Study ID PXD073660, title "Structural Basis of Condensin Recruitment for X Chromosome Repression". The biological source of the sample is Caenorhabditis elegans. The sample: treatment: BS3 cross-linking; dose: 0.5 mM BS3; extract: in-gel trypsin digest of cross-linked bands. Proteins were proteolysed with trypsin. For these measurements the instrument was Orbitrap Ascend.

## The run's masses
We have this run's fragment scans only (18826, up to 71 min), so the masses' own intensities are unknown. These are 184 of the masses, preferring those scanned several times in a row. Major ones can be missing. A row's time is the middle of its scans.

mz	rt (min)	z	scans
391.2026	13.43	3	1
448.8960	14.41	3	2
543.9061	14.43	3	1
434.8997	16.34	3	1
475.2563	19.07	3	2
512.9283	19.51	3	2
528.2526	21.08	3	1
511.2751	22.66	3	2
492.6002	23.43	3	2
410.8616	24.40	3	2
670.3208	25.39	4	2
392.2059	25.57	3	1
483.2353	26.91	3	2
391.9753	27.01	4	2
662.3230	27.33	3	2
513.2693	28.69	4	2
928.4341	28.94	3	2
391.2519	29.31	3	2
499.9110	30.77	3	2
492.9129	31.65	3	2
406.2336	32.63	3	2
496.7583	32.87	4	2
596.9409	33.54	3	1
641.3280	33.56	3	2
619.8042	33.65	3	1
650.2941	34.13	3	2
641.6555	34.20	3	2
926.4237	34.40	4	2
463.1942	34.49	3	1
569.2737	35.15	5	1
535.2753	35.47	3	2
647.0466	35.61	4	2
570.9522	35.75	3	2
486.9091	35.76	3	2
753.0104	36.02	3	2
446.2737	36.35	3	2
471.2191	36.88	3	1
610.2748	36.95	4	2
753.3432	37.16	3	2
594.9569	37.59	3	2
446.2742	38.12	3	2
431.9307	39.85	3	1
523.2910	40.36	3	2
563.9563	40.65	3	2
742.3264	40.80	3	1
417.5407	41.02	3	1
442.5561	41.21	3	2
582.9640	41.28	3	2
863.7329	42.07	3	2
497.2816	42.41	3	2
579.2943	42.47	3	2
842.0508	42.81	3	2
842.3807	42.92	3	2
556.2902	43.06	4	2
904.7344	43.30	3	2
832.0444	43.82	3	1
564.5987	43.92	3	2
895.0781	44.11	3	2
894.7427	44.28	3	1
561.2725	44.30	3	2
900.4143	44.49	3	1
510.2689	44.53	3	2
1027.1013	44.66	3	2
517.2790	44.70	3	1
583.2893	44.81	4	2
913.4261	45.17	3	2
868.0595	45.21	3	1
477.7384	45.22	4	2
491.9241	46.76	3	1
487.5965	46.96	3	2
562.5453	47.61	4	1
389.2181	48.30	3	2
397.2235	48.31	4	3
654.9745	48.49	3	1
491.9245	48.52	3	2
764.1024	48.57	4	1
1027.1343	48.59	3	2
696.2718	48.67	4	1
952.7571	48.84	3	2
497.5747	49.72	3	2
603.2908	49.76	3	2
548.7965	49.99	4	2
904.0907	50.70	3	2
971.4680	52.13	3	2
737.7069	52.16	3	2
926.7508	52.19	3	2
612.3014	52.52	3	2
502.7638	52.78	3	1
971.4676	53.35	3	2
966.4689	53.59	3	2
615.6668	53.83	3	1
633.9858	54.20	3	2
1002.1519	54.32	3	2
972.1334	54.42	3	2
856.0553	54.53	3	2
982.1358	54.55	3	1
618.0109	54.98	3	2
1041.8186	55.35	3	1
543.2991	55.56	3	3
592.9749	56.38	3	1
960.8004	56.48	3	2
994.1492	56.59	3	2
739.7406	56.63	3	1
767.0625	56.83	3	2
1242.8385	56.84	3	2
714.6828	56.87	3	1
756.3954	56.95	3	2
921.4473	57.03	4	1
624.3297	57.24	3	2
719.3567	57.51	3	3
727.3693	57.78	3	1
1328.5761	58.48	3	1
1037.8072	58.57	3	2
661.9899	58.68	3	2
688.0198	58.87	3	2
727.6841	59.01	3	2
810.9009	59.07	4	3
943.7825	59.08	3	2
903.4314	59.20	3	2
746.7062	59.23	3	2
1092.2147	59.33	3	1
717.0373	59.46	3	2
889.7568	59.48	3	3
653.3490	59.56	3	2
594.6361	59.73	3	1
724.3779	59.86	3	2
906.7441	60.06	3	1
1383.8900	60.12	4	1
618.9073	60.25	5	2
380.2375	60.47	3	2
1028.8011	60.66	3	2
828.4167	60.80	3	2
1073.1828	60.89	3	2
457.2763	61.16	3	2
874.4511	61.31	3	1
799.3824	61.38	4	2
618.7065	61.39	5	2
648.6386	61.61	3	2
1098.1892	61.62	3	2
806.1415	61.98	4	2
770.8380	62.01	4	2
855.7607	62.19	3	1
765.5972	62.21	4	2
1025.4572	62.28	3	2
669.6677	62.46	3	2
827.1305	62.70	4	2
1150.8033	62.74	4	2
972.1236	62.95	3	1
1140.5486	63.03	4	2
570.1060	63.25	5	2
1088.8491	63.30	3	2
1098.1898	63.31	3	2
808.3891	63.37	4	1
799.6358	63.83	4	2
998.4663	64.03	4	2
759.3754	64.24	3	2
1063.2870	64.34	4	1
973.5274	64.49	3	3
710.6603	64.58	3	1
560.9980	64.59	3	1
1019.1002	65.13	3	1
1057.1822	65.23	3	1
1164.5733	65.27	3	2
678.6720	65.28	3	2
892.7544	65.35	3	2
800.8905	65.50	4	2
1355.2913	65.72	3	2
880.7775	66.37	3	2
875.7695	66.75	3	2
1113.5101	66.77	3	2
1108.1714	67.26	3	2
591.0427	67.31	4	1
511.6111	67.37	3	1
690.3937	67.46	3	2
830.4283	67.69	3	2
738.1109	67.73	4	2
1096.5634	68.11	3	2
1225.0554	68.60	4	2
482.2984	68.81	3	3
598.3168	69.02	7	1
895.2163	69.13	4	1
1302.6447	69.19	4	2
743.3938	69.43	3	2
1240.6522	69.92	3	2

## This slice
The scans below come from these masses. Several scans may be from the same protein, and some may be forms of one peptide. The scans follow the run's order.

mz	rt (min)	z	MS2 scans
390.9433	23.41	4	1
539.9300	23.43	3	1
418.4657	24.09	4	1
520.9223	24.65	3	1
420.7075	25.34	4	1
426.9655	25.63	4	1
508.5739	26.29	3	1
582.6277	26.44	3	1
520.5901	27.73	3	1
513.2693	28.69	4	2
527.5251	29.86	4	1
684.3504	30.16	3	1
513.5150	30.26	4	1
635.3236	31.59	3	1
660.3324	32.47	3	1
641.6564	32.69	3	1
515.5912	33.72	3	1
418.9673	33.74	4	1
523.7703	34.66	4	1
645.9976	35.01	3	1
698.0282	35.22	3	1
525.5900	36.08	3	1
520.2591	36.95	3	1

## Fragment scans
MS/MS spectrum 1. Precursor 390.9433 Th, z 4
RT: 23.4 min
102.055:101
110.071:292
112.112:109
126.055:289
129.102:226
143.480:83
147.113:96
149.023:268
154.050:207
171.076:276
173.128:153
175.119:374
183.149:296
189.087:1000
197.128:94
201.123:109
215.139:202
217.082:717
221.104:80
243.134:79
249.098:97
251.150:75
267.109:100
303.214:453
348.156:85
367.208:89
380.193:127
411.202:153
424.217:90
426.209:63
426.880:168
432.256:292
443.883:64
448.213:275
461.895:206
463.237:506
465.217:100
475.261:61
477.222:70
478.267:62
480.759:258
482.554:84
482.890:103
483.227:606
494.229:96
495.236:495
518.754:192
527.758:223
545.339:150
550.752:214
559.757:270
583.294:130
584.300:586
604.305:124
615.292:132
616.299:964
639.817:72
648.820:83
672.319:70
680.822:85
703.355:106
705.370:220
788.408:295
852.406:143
Rank 1: LSELEHM(+15.99)C(+57.02)LEKR
Estimated confidence: almost certain
From: Chromosome condensation protein dpy-27 (dpy-27, P48996)
Interpreted peaks:
175.119: y1+
303.214: y2+
432.256: y3+
545.339: y4+
705.370: y5+
852.406: y6+
495.236: y7++
559.757: y8++
616.299: y9++
411.202: y9+++
680.822: y10++
483.227: y11+++
201.123: b2+
788.408: y6-CH4SO+
463.237: y7-CH4SO++
527.758: y8-CH4SO++
550.752: y8-H2O++
584.300: y9-CH4SO++
648.820: y10-CH4SO++
173.128: a2+
380.193: internal-LEH
102.055: imm. E
110.071: imm. H

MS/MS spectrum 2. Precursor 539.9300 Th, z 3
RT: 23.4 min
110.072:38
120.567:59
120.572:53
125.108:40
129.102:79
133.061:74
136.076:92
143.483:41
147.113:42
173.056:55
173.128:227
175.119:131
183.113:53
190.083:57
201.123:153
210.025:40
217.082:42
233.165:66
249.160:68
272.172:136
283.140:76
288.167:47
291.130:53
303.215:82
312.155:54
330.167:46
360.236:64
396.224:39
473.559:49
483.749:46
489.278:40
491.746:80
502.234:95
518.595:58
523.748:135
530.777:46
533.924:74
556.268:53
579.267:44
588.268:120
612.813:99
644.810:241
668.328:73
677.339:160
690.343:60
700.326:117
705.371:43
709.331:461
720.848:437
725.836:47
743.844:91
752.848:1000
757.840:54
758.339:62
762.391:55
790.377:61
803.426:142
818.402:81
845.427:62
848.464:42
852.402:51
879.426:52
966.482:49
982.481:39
Rank 1: LSELEH(+57.02)M(+15.99)C(+57.02)LEKR
Estimated confidence: about even
Alternatives: LSELEHM(+15.99)C(+57.02)LEK(+57.02)R, less likely; LSELEHM(+15.99)C(+57.02)LE(+57.02)KR, less likely
From: Chromosome condensation protein dpy-27 (dpy-27, P48996), if the peptide is right
Interpreted peaks (top candidate):
175.119: y1+
303.215: y2+
705.371: y5+
852.402: y6+
523.748: y7++
588.268: y8++
644.810: y9++
709.331: y10++
752.848: y11++
502.234: y11+++
201.123: b2+
330.167: b3+
491.746: y7-CH4SO++
556.268: y8-CH4SO++
579.267: y8-H2O++
612.813: y9-CH4SO++
700.326: y10-H2O++
720.848: y11-CH4SO++
743.844: y11-H2O++
183.113: b2-H2O+
312.155: b3-H2O+
173.128: a2+
518.595: prec-CH4SO+++
533.924: prec-H2O+++
217.082: internal-SE
110.072: imm. H

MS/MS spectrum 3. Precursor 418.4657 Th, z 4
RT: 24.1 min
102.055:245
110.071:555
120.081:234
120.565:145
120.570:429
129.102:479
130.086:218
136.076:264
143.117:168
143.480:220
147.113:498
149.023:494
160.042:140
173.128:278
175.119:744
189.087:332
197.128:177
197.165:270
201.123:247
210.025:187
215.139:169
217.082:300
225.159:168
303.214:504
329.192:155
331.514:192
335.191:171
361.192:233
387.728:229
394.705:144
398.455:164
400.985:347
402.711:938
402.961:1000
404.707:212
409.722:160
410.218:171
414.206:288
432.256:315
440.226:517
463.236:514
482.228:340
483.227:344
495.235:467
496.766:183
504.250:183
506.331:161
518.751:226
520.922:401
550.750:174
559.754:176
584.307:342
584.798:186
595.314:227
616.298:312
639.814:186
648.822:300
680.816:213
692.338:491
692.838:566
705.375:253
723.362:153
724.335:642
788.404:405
Rank 1: no reliable match

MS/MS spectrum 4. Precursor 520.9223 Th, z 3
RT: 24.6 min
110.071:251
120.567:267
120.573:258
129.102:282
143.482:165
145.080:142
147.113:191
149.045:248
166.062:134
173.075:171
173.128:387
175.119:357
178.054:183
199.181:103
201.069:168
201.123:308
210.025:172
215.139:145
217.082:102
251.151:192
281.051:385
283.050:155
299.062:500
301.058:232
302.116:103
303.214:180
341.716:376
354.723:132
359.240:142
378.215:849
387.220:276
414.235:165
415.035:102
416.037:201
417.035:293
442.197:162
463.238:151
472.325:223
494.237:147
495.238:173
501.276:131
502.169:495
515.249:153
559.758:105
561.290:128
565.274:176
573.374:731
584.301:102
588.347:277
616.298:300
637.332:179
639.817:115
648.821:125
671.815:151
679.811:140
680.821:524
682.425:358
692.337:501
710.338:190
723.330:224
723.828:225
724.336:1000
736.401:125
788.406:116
Same neutral mass as scan 1, at another charge. Shared peaks include that scan's b2+, y1+, y2+, y7++, y8++, y9++ and y10++.
Rank 1: LSELEHM(+15.99)C(+57.02)LEKR
Estimated confidence: almost certain
From: Chromosome condensation protein dpy-27 (dpy-27, P48996)
Interpreted peaks:
175.119: y1+
303.214: y2+
495.238: y7++
559.758: y8++
616.298: y9++
680.821: y10++
724.336: y11++
201.123: b2+
788.406: y6-CH4SO+
463.238: y7-CH4SO++
584.301: y9-CH4SO++
648.821: y10-CH4SO++
671.815: y10-H2O++
692.337: y11-CH4SO++
173.128: a2+
515.249: prec-NH3+++
110.071: imm. H

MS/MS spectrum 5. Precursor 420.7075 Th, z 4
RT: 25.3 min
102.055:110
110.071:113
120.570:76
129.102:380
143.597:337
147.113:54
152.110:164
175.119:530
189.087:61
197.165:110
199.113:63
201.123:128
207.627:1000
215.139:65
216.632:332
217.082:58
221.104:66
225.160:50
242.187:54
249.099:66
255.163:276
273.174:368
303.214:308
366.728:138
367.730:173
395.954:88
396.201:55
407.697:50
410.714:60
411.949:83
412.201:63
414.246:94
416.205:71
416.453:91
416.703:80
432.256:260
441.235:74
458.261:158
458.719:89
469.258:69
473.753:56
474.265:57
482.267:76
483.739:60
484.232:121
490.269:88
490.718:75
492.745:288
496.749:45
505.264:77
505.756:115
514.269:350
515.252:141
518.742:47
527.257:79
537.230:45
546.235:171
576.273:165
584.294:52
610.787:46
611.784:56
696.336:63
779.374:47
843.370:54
Compared with scan 1, this peptide measures about 119.06 Da heavier. The peaks in common include that scan's y1+, y2+ and y3+.
Rank 1: KLSELEHM(+15.99)C(+47.98)LEKR
Estimated confidence: highly likely
From: Chromosome condensation protein dpy-27 (dpy-27, P48996)
Interpreted peaks:
175.119: y1+
303.214: y2+
152.110: y2++
432.256: y3+
216.632: y3++
273.174: y4++
696.336: y5+
843.370: y6+
490.718: y7++
611.784: y9++
242.187: b2+
458.261: b4+
492.745: b8++
143.597: y2-NH3++
414.246: y3-H2O+
207.627: y3-H2O++
779.374: y6-CH4SO+
458.719: y7-CH4SO++
546.235: y8-H2O++
225.160: b2-NH3+
441.235: b4-NH3+
410.714: b7-NH3++
483.739: b8-H2O++
484.232: b8-NH3++
416.205: prec-H2O++++
416.453: prec-NH3++++
189.087: internal-SE-CO
201.123: internal-LS
217.082: internal-SE
102.055: imm. E
110.071: imm. H
416.703: prec-NH3++++ isotope

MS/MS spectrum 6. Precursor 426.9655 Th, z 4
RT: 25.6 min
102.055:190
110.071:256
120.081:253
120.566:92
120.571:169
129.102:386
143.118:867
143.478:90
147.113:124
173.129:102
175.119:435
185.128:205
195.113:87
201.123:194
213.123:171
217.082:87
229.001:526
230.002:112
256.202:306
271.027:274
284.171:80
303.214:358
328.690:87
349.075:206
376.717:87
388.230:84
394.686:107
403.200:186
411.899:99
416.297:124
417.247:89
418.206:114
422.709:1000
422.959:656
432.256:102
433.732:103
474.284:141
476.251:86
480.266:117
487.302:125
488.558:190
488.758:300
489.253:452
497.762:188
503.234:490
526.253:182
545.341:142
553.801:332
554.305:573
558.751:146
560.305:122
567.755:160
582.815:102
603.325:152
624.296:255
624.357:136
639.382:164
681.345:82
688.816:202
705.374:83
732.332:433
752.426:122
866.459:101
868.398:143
Compared with scan 5, this peptide measures about 25.03 Da heavier. Shared peaks include that scan's y1+, y2+ and y3+. Shifted by that mass, divided by the ion's charge: scan 5's y6+ to 868.398, y7++ to 503.234, y9++ to 624.296.
Rank 1: KLSELEHM(+31.99)C(+57.02)LEKR
Estimated confidence: highly likely
From: Chromosome condensation protein dpy-27 (dpy-27, P48996)
Interpreted peaks:
175.119: y1+
303.214: y2+
432.256: y3+
545.341: y4+
705.374: y5+
868.398: y6+
503.234: y7++
567.755: y8++
624.296: y9++
688.816: y10++
732.332: y11++
488.558: y11+++
526.253: y12+++
558.751: y8-H2O++
422.709: prec-NH3++++
102.055: imm. E
110.071: imm. H
422.959: prec-NH3++++ isotope

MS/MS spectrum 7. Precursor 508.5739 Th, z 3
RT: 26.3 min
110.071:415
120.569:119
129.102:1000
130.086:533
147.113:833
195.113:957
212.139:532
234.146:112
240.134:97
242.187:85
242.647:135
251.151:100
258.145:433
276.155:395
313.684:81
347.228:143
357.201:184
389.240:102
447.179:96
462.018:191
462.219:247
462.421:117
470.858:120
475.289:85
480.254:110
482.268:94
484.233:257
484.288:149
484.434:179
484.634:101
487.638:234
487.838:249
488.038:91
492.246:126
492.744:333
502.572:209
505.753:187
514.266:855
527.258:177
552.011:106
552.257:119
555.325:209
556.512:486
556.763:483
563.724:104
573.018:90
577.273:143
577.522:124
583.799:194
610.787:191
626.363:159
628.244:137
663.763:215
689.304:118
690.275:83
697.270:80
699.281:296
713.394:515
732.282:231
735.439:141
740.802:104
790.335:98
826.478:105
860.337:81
Rank 1: KLSELEHM(+15.99)C(+47.98)LEK
Estimated confidence: less likely
From: Chromosome condensation protein dpy-27 (dpy-27, P48996), if the peptide is right
Interpreted peaks:
147.113: y1+
276.155: y2+
389.240: y3+
242.187: b2+
492.744: b8++
689.304: b11++
129.102: y1-H2O+
130.086: y1-NH3+
258.145: y2-H2O+
484.233: b8-NH3++
502.572: prec-H2O+++
110.071: imm. H

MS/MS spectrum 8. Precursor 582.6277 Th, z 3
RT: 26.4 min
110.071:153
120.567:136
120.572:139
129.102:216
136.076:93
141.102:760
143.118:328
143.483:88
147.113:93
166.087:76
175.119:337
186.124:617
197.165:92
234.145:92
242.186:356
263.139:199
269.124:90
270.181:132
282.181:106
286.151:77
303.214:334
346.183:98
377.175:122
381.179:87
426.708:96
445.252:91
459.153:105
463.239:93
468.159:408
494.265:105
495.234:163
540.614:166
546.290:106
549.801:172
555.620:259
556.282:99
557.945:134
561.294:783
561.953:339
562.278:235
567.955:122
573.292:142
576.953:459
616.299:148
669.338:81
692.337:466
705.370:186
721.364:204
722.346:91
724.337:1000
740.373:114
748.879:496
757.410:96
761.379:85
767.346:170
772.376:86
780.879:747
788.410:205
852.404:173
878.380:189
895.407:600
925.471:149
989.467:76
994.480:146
Compared with scan 4, this peptide measures about 185.12 Da heavier. Recurring here: scan 4's y1+, y2+, y7++, y9++ and y11++.
Rank 1: K(+57.02)LSELEHM(+15.99)C(+57.02)LEKR
Estimated confidence: more likely than not
Alternatives: (+57.02)-KLSELEHM(+15.99)C(+57.02)LEKR, less likely
From: Chromosome condensation protein dpy-27 (dpy-27, P48996)
Interpreted peaks (top candidate):
175.119: y1+
303.214: y2+
705.370: y5+
852.404: y6+
426.708: y6++
989.467: y7+
495.234: y7++
616.299: y9++
724.337: y11++
780.879: y12++
757.410: b6+
788.410: y6-CH4SO+
925.471: y7-CH4SO+
463.239: y7-CH4SO++
692.337: y11-CH4SO++
748.879: y12-CH4SO++
282.181: b2-NH3+
141.102: b2-H2O++
561.294: prec-CH4SO+++
576.953: prec-NH3+++
110.071: imm. H

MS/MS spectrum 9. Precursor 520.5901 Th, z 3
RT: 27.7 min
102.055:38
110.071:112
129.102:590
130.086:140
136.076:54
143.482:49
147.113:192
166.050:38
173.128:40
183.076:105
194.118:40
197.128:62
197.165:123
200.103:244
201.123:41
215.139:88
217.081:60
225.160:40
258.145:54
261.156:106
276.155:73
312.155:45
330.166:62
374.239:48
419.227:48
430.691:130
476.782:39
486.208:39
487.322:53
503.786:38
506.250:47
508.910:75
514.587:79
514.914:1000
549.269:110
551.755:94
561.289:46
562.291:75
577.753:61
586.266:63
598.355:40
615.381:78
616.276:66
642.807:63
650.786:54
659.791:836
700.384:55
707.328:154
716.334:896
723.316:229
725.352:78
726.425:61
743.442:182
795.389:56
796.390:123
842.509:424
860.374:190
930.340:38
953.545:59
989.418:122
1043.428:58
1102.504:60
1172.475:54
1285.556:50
Rank 1: none found

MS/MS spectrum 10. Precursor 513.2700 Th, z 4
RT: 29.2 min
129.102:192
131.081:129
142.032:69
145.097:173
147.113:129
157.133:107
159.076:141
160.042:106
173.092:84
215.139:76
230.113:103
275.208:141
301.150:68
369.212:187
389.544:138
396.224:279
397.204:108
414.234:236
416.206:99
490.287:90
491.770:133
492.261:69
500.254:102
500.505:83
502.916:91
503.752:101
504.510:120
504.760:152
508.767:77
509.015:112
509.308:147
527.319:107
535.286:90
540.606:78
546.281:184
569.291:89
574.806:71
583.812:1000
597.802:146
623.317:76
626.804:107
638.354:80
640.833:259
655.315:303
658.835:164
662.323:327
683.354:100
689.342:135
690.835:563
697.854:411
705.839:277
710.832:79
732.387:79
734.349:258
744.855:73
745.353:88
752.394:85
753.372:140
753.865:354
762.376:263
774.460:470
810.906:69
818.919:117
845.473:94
Rank 1: QTAIIENNPSHLEQAEKK
Estimated confidence: almost certain
From: Chromosome condensation protein dpy-27 (dpy-27, P48996)
Interpreted peaks:
147.113: y1+
275.208: y2+
732.387: y6+
845.473: y7+
491.770: y8++
535.286: y9++
583.812: y10++
389.544: y10+++
640.833: y11++
697.854: y12++
762.376: y13++
818.919: y14++
546.281: y14+++
230.113: b2+
301.150: b3+
414.234: b4+
527.319: b5+
129.102: y1-H2O+
574.806: y10-H2O++
689.342: y12-NH3++
753.865: y13-NH3++
396.224: b4-H2O+
397.204: b4-NH3+
509.308: b5-H2O+
638.354: b6-H2O+
752.394: b7-H2O+
753.372: b7-NH3+
508.767: prec-H2O++++
509.015: prec-NH3++++
145.097: internal-TA-CO
173.092: internal-TA

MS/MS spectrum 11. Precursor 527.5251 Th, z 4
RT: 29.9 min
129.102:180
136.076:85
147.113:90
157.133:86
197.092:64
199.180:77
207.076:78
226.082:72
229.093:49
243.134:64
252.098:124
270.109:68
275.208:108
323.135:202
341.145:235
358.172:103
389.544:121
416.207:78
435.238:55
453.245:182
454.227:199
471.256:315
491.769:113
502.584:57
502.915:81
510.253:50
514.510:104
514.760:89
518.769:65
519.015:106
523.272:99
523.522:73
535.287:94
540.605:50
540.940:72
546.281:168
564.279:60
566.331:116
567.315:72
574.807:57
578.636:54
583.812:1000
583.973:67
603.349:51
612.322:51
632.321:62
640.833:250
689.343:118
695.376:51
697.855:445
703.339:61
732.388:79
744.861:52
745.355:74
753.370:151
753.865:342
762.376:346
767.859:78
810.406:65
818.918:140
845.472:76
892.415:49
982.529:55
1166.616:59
Rank 1: unidentified

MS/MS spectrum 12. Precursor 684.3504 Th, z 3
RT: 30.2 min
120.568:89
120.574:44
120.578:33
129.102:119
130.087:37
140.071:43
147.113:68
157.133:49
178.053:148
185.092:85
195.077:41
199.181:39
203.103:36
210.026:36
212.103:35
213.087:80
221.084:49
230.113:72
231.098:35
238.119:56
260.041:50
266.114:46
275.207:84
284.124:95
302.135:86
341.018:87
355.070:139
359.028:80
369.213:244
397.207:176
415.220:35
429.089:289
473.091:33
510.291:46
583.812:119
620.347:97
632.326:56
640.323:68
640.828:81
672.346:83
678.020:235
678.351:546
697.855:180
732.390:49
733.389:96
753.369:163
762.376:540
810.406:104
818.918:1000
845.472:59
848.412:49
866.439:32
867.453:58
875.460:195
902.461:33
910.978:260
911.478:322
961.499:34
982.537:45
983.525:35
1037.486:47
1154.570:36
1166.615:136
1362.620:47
Compared with scan 10, this peptide measures about 0.98 Da heavier. The peaks in common include scan 10's y2+, y6+, y7+, y10++, y11++, y12++, y13++ and y14++. Shifted by that mass: scan 10's b2+ to 231.098, b3+ to 302.135, b4+ to 415.220.
Rank 1: Q(+0.98)TAIIENNPSHLEQAEKK
Estimated confidence: almost certain
From: Chromosome condensation protein dpy-27 (dpy-27, P48996)
Interpreted peaks:
147.113: y1+
275.207: y2+
732.390: y6+
845.472: y7+
982.537: y8+
1166.615: y10+
583.812: y10++
640.828: y11++
697.855: y12++
762.376: y13++
818.918: y14++
875.460: y15++
910.978: y16++
961.499: y17++
231.098: b2+
302.135: b3+
415.220: b4+
129.102: y1-H2O+
130.087: y1-NH3+
632.326: y11-NH3++
810.406: y14-NH3++
902.461: y16-NH3++
213.087: b2-H2O+
284.124: b3-H2O+
397.207: b4-H2O+
510.291: b5-H2O+
640.323: b6-NH3+
203.103: a2+
678.351: prec-H2O+++
185.092: internal-PS
212.103: internal-NP
911.478: y16++ isotope

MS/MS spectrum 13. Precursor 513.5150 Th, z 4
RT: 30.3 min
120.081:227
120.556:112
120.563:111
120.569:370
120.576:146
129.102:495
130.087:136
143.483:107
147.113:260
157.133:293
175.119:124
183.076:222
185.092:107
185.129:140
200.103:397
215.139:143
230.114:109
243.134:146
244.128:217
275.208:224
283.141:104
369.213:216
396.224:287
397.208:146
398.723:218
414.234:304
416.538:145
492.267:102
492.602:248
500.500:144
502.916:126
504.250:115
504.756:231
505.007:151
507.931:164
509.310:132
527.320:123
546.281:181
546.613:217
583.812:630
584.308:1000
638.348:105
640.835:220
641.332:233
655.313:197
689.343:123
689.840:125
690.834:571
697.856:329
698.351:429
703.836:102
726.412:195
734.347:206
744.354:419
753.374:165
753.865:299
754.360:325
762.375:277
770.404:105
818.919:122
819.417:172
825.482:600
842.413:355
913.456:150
Relative to scan 10, the neutral mass is about 0.98 Da heavier. Shared peaks include that scan's b2+, b4+, b5+, y1+ and y2+. Moved by the same mass, divided by the ion's charge: scan 10's y8++ to 492.267, y10++ to 584.308, y11++ to 641.332, y12++ to 698.351, y14++ to 819.417.
Rank 1: QTAIIENNPSHLEQ(+0.98)AEKK
Estimated confidence: about even
Alternatives: QTAIIENN(+0.98)PSHLEQAEKK, less likely; QTAIIEN(+0.98)NPSHLEQAEKK, less likely
From: Chromosome condensation protein dpy-27 (dpy-27, P48996)
Interpreted peaks (top candidate):
147.113: y1+
275.208: y2+
492.267: y8++
584.308: y10++
641.332: y11++
698.351: y12++
819.417: y14++
546.613: y14+++
230.114: b2+
414.234: b4+
527.320: b5+
770.404: b7+
129.102: y1-H2O+
130.087: y1-NH3+
689.343: y12-H2O++
689.840: y12-NH3++
753.865: y13-H2O++
754.360: y13-NH3++
283.141: b3-H2O+
396.224: b4-H2O+
397.208: b4-NH3+
509.310: b5-H2O+
638.348: b6-H2O+
753.374: b7-NH3+

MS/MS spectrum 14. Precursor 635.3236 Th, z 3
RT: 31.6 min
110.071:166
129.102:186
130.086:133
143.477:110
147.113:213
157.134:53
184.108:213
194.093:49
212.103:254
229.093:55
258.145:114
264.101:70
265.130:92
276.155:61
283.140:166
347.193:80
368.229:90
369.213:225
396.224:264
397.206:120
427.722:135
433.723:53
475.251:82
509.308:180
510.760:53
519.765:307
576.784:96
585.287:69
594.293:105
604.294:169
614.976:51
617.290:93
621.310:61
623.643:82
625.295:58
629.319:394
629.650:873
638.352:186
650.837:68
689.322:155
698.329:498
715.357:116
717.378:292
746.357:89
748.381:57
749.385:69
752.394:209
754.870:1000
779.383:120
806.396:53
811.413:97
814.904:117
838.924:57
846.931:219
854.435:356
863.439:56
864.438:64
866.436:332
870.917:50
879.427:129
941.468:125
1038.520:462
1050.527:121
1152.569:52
Rank 1: QT(-18.01)AIIENNPSHLEQAEK
Estimated confidence: highly likely
From: Chromosome condensation protein dpy-27 (dpy-27, P48996)
Interpreted peaks:
147.113: y1+
276.155: y2+
347.193: y3+
475.251: y4+
604.294: y5+
717.378: y6+
854.435: y7+
427.722: y7++
941.468: y8+
1038.520: y9+
519.765: y9++
1152.569: y10+
576.784: y10++
698.329: y12++
754.870: y13++
811.413: y14++
846.931: y15++
212.103: b2+
283.140: b3+
396.224: b4+
509.308: b5+
638.352: b6+
752.394: b7+
866.436: b8+
1050.527: b10+
594.293: b11++
650.837: b12++
715.357: b13++
779.383: b14++
814.904: b15++
879.427: b16++
129.102: y1-H2O+
130.086: y1-NH3+
258.145: y2-H2O+
510.760: y9-H2O++
625.295: y11-NH3++
689.322: y12-H2O++
746.357: y13-NH3++
194.093: b2-H2O+
265.130: b3-H2O+
585.287: b11-H2O++
806.396: b15-NH3++
870.917: b16-NH3++
184.108: a2+
368.229: a4+
629.319: prec-H2O+++
629.650: prec-NH3+++
229.093: internal-NN
110.071: imm. H

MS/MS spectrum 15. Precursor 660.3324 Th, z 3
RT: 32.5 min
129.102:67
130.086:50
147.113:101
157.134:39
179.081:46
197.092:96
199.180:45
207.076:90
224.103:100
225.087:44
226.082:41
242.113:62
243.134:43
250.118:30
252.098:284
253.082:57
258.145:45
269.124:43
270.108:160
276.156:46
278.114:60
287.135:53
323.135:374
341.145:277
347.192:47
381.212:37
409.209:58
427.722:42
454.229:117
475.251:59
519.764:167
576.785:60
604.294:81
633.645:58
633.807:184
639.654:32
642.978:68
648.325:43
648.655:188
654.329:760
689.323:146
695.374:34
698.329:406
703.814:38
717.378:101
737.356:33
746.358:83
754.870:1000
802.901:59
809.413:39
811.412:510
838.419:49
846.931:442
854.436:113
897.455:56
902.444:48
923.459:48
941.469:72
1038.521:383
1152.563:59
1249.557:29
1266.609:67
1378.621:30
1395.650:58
Against scan 14, the neutral mass is about 75.03 Da heavier. The peaks in common include that scan's y7++, y9++, y10+, y10++, y12++, y13++, y14++ and y15++. Shifted by that mass: that scan's b2+ to 287.135, b8+ to 941.469.
Rank 1: (+57.02)-QTAIIENNPSHLEQAEK
Estimated confidence: about even
From: Chromosome condensation protein dpy-27 (dpy-27, P48996), if the peptide is right
Interpreted peaks:
147.113: y1+
276.156: y2+
347.192: y3+
475.251: y4+
604.294: y5+
717.378: y6+
854.436: y7+
427.722: y7++
519.764: y9++
1152.563: y10+
576.785: y10++
1266.609: y11+
633.807: y11++
1395.650: y12+
698.329: y12++
754.870: y13++
811.412: y14++
846.931: y15++
897.455: y16++
287.135: b2+
941.469: b8+
1038.521: b9+
129.102: y1-H2O+
130.086: y1-NH3+
258.145: y2-H2O+
1378.621: y12-NH3+
689.323: y12-H2O++
746.358: y13-NH3++
802.901: y14-NH3++
838.419: y15-NH3++
269.124: b2-H2O+
270.108: b2-NH3+
341.145: b3-NH3+
454.229: b4-NH3+
695.374: b6-H2O+
809.413: b7-H2O+
923.459: b8-H2O+
654.329: prec-H2O+++
243.134: internal-IE

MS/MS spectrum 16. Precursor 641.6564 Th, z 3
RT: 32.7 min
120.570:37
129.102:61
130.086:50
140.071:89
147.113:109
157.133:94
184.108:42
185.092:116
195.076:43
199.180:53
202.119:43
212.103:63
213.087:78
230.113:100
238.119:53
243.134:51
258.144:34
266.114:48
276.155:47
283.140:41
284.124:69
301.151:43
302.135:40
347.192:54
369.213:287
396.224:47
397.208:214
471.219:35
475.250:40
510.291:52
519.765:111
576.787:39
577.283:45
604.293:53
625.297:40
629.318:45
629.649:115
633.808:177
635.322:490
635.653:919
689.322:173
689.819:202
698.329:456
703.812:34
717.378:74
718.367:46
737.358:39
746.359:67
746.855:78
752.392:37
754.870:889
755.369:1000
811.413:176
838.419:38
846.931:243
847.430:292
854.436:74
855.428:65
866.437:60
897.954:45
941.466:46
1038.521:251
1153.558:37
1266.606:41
Rank 1: QTAIIENNPSHLEQAEK isolated at M+1
Estimated confidence: highly likely
From: Chromosome condensation protein dpy-27 (dpy-27, P48996)
Interpreted peaks:
147.113: y1+
276.155: y2+
347.192: y3+
475.250: y4+
604.293: y5+
717.378: y6+
854.436: y7+
941.466: y8+
1038.521: y9+
519.765: y9++
576.787: y10++
1266.606: y11+
633.808: y11++
698.329: y12++
754.870: y13++
811.413: y14++
846.931: y15++
230.113: b2+
301.151: b3+
129.102: y1-H2O+
130.086: y1-NH3+
258.144: y2-H2O+
625.297: y11-NH3++
689.322: y12-H2O++
689.819: y12-NH3++
746.359: y13-NH3++
838.419: y15-NH3++
212.103: b2-H2O+
213.087: b2-NH3+
283.140: b3-H2O+
284.124: b3-NH3+
396.224: b4-H2O+
397.208: b4-NH3+
510.291: b5-NH3+
752.392: b7-H2O+
866.437: b8-H2O+
202.119: a2+
635.322: prec-H2O+++
635.653: prec-NH3+++
185.092: internal-PS
243.134: internal-IE
471.219: internal-IENN
577.283: y10++ isotope
746.855: y13-NH3++ isotope
755.369: y13++ isotope
847.430: y15++ isotope

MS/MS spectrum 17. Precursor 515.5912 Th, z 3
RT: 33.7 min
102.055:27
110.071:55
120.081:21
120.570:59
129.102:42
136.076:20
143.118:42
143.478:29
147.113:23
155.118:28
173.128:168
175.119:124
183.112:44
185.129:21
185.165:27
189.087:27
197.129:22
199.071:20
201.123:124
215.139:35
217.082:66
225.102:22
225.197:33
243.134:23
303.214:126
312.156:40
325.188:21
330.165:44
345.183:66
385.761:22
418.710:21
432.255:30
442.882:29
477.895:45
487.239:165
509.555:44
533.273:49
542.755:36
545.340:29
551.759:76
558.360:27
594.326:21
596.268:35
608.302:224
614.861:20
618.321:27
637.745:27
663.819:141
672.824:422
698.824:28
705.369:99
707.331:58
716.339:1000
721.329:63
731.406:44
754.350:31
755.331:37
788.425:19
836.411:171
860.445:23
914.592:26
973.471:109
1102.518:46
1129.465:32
Relative to scan 1, this peptide measures about 15.99 Da lighter. The peaks in common include scan 1's b2+, y1+, y2+, y3+, y4+ and y5+. Shifted by that mass, divided by the ion's charge: that scan's y6+ to 836.411, y7++ to 487.239, y8++ to 551.759, y9++ to 608.302, y10++ to 672.824.
Rank 1: LSELEHMC(+57.02)LEKR
Estimated confidence: almost certain
From: Chromosome condensation protein dpy-27 (dpy-27, P48996)
Interpreted peaks:
175.119: y1+
303.214: y2+
432.255: y3+
545.340: y4+
705.369: y5+
836.411: y6+
418.710: y6++
973.471: y7+
487.239: y7++
1102.518: y8+
551.759: y8++
608.302: y9++
672.824: y10++
716.339: y11++
477.895: y11+++
201.123: b2+
330.165: b3+
542.755: y8-H2O++
663.819: y10-H2O++
707.331: y11-H2O++
183.112: b2-H2O+
312.156: b3-H2O+
173.128: a2+
189.087: internal-SE-CO
199.071: internal-SE-H2O
215.139: internal-EL-CO
217.082: internal-SE
243.134: internal-EL
102.055: imm. E
110.071: imm. H

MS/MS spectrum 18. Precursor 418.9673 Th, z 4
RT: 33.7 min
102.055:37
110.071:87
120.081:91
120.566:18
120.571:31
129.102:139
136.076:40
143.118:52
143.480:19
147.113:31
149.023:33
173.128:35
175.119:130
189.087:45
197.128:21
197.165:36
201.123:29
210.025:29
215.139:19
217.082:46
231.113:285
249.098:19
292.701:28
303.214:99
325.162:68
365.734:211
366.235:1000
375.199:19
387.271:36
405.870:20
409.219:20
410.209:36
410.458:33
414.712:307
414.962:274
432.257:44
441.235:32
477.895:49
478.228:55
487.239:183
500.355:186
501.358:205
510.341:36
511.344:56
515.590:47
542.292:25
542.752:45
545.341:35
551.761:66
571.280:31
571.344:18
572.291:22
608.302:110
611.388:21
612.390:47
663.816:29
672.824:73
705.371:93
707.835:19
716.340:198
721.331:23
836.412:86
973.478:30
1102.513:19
Relative to scan 6, this peptide measures about 31.99 Da lighter. Shared peaks include scan 6's y1+, y2+, y3+, y4+ and y5+. Moved by the same mass, divided by the ion's charge: scan 6's y6+ to 836.412, y7++ to 487.239, y8++ to 551.761, y9++ to 608.302, y10++ to 672.824.
Rank 1: KLSELEHMC(+57.02)LEKR
Estimated confidence: almost certain
From: Chromosome condensation protein dpy-27 (dpy-27, P48996)
Interpreted peaks:
175.119: y1+
303.214: y2+
432.257: y3+
545.341: y4+
705.371: y5+
836.412: y6+
973.478: y7+
487.239: y7++
325.162: y7+++
1102.513: y8+
551.761: y8++
608.302: y9++
405.870: y9+++
672.824: y10++
716.340: y11++
477.895: y11+++
515.590: y12+++
571.344: b5+
478.228: y7-H2O++
542.752: y8-H2O++
663.816: y10-H2O++
441.235: b4-NH3+
414.712: prec-NH3++++
102.055: imm. E
110.071: imm. H
414.962: prec-NH3++++ isotope

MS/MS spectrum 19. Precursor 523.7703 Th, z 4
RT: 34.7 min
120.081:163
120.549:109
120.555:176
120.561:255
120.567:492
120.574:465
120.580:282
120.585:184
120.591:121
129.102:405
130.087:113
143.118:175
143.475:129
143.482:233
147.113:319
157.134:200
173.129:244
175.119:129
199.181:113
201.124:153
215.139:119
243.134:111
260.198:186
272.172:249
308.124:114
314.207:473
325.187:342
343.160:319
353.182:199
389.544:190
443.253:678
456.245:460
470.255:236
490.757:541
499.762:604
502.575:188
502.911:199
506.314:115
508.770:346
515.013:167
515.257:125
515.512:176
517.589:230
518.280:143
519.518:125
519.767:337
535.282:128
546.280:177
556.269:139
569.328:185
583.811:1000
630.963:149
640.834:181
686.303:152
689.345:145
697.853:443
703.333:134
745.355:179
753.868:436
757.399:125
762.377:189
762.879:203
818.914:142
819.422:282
Compared with scan 10, the neutral mass is about 42.00 Da heavier. The peaks in common include scan 10's y9++, y10++, y10+++, y11++, y12++, y13++, y14++ and y14+++. Moved by the same mass: that scan's b3+ to 343.160, b4+ to 456.245, b5+ to 569.328.
Rank 1: (+42.01)-QTAIIENNPSHLEQAEKK
Estimated confidence: highly likely
From: Chromosome condensation protein dpy-27 (dpy-27, P48996)
Interpreted peaks:
147.113: y1+
535.282: y9++
583.811: y10++
389.544: y10+++
640.834: y11++
697.853: y12++
762.377: y13++
818.914: y14++
546.280: y14+++
343.160: b3+
456.245: b4+
569.328: b5+
745.355: b13++
129.102: y1-H2O+
130.087: y1-NH3+
689.345: y12-NH3++
753.868: y13-NH3++
519.518: prec-NH3++++
762.879: y13++ isotope

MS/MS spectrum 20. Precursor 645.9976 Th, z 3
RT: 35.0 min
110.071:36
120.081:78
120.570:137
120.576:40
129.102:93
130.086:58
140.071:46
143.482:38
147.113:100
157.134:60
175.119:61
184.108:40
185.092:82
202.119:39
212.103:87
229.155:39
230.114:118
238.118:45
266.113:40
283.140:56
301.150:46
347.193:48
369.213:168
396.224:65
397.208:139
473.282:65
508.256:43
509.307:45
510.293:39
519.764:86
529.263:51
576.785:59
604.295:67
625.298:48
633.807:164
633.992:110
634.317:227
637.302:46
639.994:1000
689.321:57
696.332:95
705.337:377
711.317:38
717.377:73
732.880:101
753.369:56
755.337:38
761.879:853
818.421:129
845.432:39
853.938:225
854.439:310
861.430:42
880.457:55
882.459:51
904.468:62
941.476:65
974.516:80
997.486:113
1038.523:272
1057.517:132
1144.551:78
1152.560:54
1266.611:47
Against scan 14, the neutral mass is about 32.02 Da heavier. Recurring here: scan 14's y5+, y6+, y7+, y8+, y9+, y9++, y10+ and y10++.
Rank 1: QTAIIE(+14.02)NNPSHLEQAEK
Estimated confidence: highly likely
From: Chromosome condensation protein dpy-27 (dpy-27, P48996)
Interpreted peaks:
147.113: y1+
347.193: y3+
604.295: y5+
717.377: y6+
854.439: y7+
941.476: y8+
1038.523: y9+
519.764: y9++
1152.560: y10+
576.785: y10++
1266.611: y11+
633.807: y11++
705.337: y12++
761.879: y13++
818.421: y14++
853.938: y15++
904.468: y16++
230.114: b2+
301.150: b3+
129.102: y1-H2O+
130.086: y1-NH3+
625.298: y11-NH3++
696.332: y12-H2O++
753.369: y13-NH3++
845.432: y15-NH3++
212.103: b2-H2O+
283.140: b3-H2O+
396.224: b4-H2O+
397.208: b4-NH3+
509.307: b5-H2O+
510.293: b5-NH3+
880.457: b8-H2O+
202.119: a2+
639.994: prec-H2O+++
185.092: internal-PS
110.071: imm. H

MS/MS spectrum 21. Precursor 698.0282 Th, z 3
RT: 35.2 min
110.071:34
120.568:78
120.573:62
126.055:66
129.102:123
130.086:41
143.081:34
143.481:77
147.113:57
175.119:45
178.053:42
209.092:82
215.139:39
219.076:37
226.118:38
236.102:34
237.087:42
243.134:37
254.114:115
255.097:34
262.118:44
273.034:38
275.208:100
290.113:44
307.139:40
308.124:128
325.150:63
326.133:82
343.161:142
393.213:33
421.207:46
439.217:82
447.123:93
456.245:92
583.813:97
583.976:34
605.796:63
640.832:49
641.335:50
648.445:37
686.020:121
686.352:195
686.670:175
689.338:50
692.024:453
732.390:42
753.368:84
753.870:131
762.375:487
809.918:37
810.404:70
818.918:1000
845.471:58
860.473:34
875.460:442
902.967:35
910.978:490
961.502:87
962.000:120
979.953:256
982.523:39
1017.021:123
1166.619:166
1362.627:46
The same neutral mass as scan 19, at another charge. The peaks in common include scan 19's b3+, b4+, y1+, y10++, y11++, y13++ and y14++.
Rank 1: (+42.01)-QTAIIENNPSHLEQAEKK
Estimated confidence: more likely than not
From: Chromosome condensation protein dpy-27 (dpy-27, P48996), if the peptide is right
Interpreted peaks:
147.113: y1+
275.208: y2+
732.390: y6+
845.471: y7+
982.523: y8+
1166.619: y10+
583.813: y10++
640.832: y11++
762.375: y13++
818.918: y14++
875.460: y15++
583.976: y15+++
910.978: y16++
961.502: y17++
641.335: y17+++
343.161: b3+
456.245: b4+
129.102: y1-H2O+
130.086: y1-NH3+
689.338: y12-NH3++
753.368: y13-H2O++
753.870: y13-NH3++
809.918: y14-H2O++
810.404: y14-NH3++
254.114: b2-H2O+
255.097: b2-NH3+
325.150: b3-H2O+
326.133: b3-NH3+
439.217: b4-NH3+
143.081: a1+
692.024: prec-H2O+++
215.139: internal-IE-CO
243.134: internal-IE
110.071: imm. H
962.000: y17++ isotope

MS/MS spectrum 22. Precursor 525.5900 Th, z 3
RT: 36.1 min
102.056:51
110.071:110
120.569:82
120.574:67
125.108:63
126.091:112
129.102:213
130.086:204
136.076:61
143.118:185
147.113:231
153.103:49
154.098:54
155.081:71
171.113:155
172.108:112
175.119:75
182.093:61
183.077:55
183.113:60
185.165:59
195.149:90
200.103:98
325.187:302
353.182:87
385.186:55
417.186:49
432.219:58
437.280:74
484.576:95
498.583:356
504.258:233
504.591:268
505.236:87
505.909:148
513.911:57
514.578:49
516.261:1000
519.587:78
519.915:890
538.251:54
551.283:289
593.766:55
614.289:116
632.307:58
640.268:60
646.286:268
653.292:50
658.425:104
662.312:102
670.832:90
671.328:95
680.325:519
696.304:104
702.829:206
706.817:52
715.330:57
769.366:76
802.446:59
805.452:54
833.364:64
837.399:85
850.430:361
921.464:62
Rank 1: (+42.01)-KLSELEHM(+15.99)C(+57.02)LEK
Estimated confidence: more likely than not
Alternatives: K(+42.01)LSELEHM(+15.99)C(+57.02)LEK, less likely
From: Chromosome condensation protein dpy-27 (dpy-27, P48996)
Interpreted peaks (top candidate):
147.113: y1+
696.304: y5+
833.364: y6+
417.186: y6++
538.251: y8++
646.286: y10++
702.829: y11++
171.113: b1+
593.766: b9++
129.102: y1-H2O+
130.086: y1-NH3+
632.307: y5-CH4SO+
769.366: y6-CH4SO+
385.186: y6-CH4SO++
614.289: y10-CH4SO++
670.832: y11-CH4SO++
505.236: b8-NH3++
143.118: a1+
504.258: prec-CH4SO+++
519.587: prec-H2O+++
519.915: prec-NH3+++
102.056: imm. E
110.071: imm. H
504.591: prec-CH4SO+++ isotope
671.328: y11-CH4SO++ isotope

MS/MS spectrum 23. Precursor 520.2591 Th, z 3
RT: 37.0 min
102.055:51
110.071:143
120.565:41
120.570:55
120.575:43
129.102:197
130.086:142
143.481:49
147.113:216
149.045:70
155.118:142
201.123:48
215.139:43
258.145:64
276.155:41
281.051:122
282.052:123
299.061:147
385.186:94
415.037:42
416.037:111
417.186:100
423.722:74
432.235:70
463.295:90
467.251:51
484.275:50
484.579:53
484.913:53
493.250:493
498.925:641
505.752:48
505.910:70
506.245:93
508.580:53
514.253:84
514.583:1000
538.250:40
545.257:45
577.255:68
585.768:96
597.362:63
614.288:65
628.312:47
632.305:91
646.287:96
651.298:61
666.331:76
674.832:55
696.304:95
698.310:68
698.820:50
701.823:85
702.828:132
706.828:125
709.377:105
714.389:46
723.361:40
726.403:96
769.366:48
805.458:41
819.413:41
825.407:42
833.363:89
Rank 1: (+26.02)-KLSELEHM(+15.99)C(+57.02)LEK
Estimated confidence: highly likely
From: Chromosome condensation protein dpy-27 (dpy-27, P48996)
Interpreted peaks:
147.113: y1+
276.155: y2+
696.304: y5+
833.363: y6+
417.186: y6++
538.250: y8++
646.287: y10++
702.828: y11++
155.118: b1+
484.275: b4+
597.362: b5+
726.403: b6+
432.235: b7++
505.752: b8++
585.768: b9++
706.828: b11++
129.102: y1-H2O+
130.086: y1-NH3+
258.145: y2-H2O+
632.305: y5-CH4SO+
769.366: y6-CH4SO+
385.186: y6-CH4SO++
614.288: y10-CH4SO++
467.251: b4-NH3+
709.377: b6-NH3+
423.722: b7-NH3++
577.255: b9-NH3++
498.925: prec-CH4SO+++
514.253: prec-H2O+++
514.583: prec-NH3+++
201.123: internal-LS
102.055: imm. E
110.071: imm. H

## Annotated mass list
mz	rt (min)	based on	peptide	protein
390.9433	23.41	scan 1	LSELEHM(+15.99)C(+57.02)LEKR	dpy-27
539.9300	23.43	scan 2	LSELEH(+57.02)M(+15.99)C(+57.02)LEKR (only a guess)	dpy-27, if the peptide is right
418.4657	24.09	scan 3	unknown	-
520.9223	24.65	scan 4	LSELEHM(+15.99)C(+57.02)LEKR	dpy-27
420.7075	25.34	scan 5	KLSELEHM(+15.99)C(+47.98)LEKR	dpy-27
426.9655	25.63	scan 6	KLSELEHM(+31.99)C(+57.02)LEKR	dpy-27
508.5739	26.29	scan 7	KLSELEHM(+15.99)C(+47.98)LEK (only a guess)	dpy-27, if the peptide is right
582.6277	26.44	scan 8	K(+57.02)LSELEHM(+15.99)C(+57.02)LEKR (site uncertain)	dpy-27
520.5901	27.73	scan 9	unknown	-
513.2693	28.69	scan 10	QTAIIENNPSHLEQAEKK	dpy-27
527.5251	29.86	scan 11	unknown	-
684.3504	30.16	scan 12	Q(+0.98)TAIIENNPSHLEQAEKK	dpy-27
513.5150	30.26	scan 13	QTAIIENNPSHLEQ(+0.98)AEKK (site uncertain)	dpy-27
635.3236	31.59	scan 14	QT(-18.01)AIIENNPSHLEQAEK	dpy-27
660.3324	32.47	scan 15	(+57.02)-QTAIIENNPSHLEQAEK (uncertain)	dpy-27, if the peptide is right
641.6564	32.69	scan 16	QTAIIENNPSHLEQAEK isolated at M+1	dpy-27
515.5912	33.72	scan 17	LSELEHMC(+57.02)LEKR	dpy-27
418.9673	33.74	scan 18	KLSELEHMC(+57.02)LEKR	dpy-27
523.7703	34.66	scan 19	(+42.01)-QTAIIENNPSHLEQAEKK	dpy-27
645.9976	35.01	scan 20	QTAIIE(+14.02)NNPSHLEQAEK	dpy-27
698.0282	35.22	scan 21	(+42.01)-QTAIIENNPSHLEQAEKK (uncertain)	dpy-27, if the peptide is right
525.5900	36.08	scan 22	(+42.01)-KLSELEHM(+15.99)C(+57.02)LEK (site uncertain)	dpy-27
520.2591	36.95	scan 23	(+26.02)-KLSELEHM(+15.99)C(+57.02)LEK	dpy-27

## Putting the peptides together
- Scans 1, 4, 5, 6, 8, 10, 12, 13, 14, 16, 17, 18, 19, 20, 22 and 23: 5 peptides of Chromosome condensation protein dpy-27 (dpy-27, P48996). These scans cover residues 935-964 of its 1469 residues. Scans 2, 7, 15 and 21 may belong here too.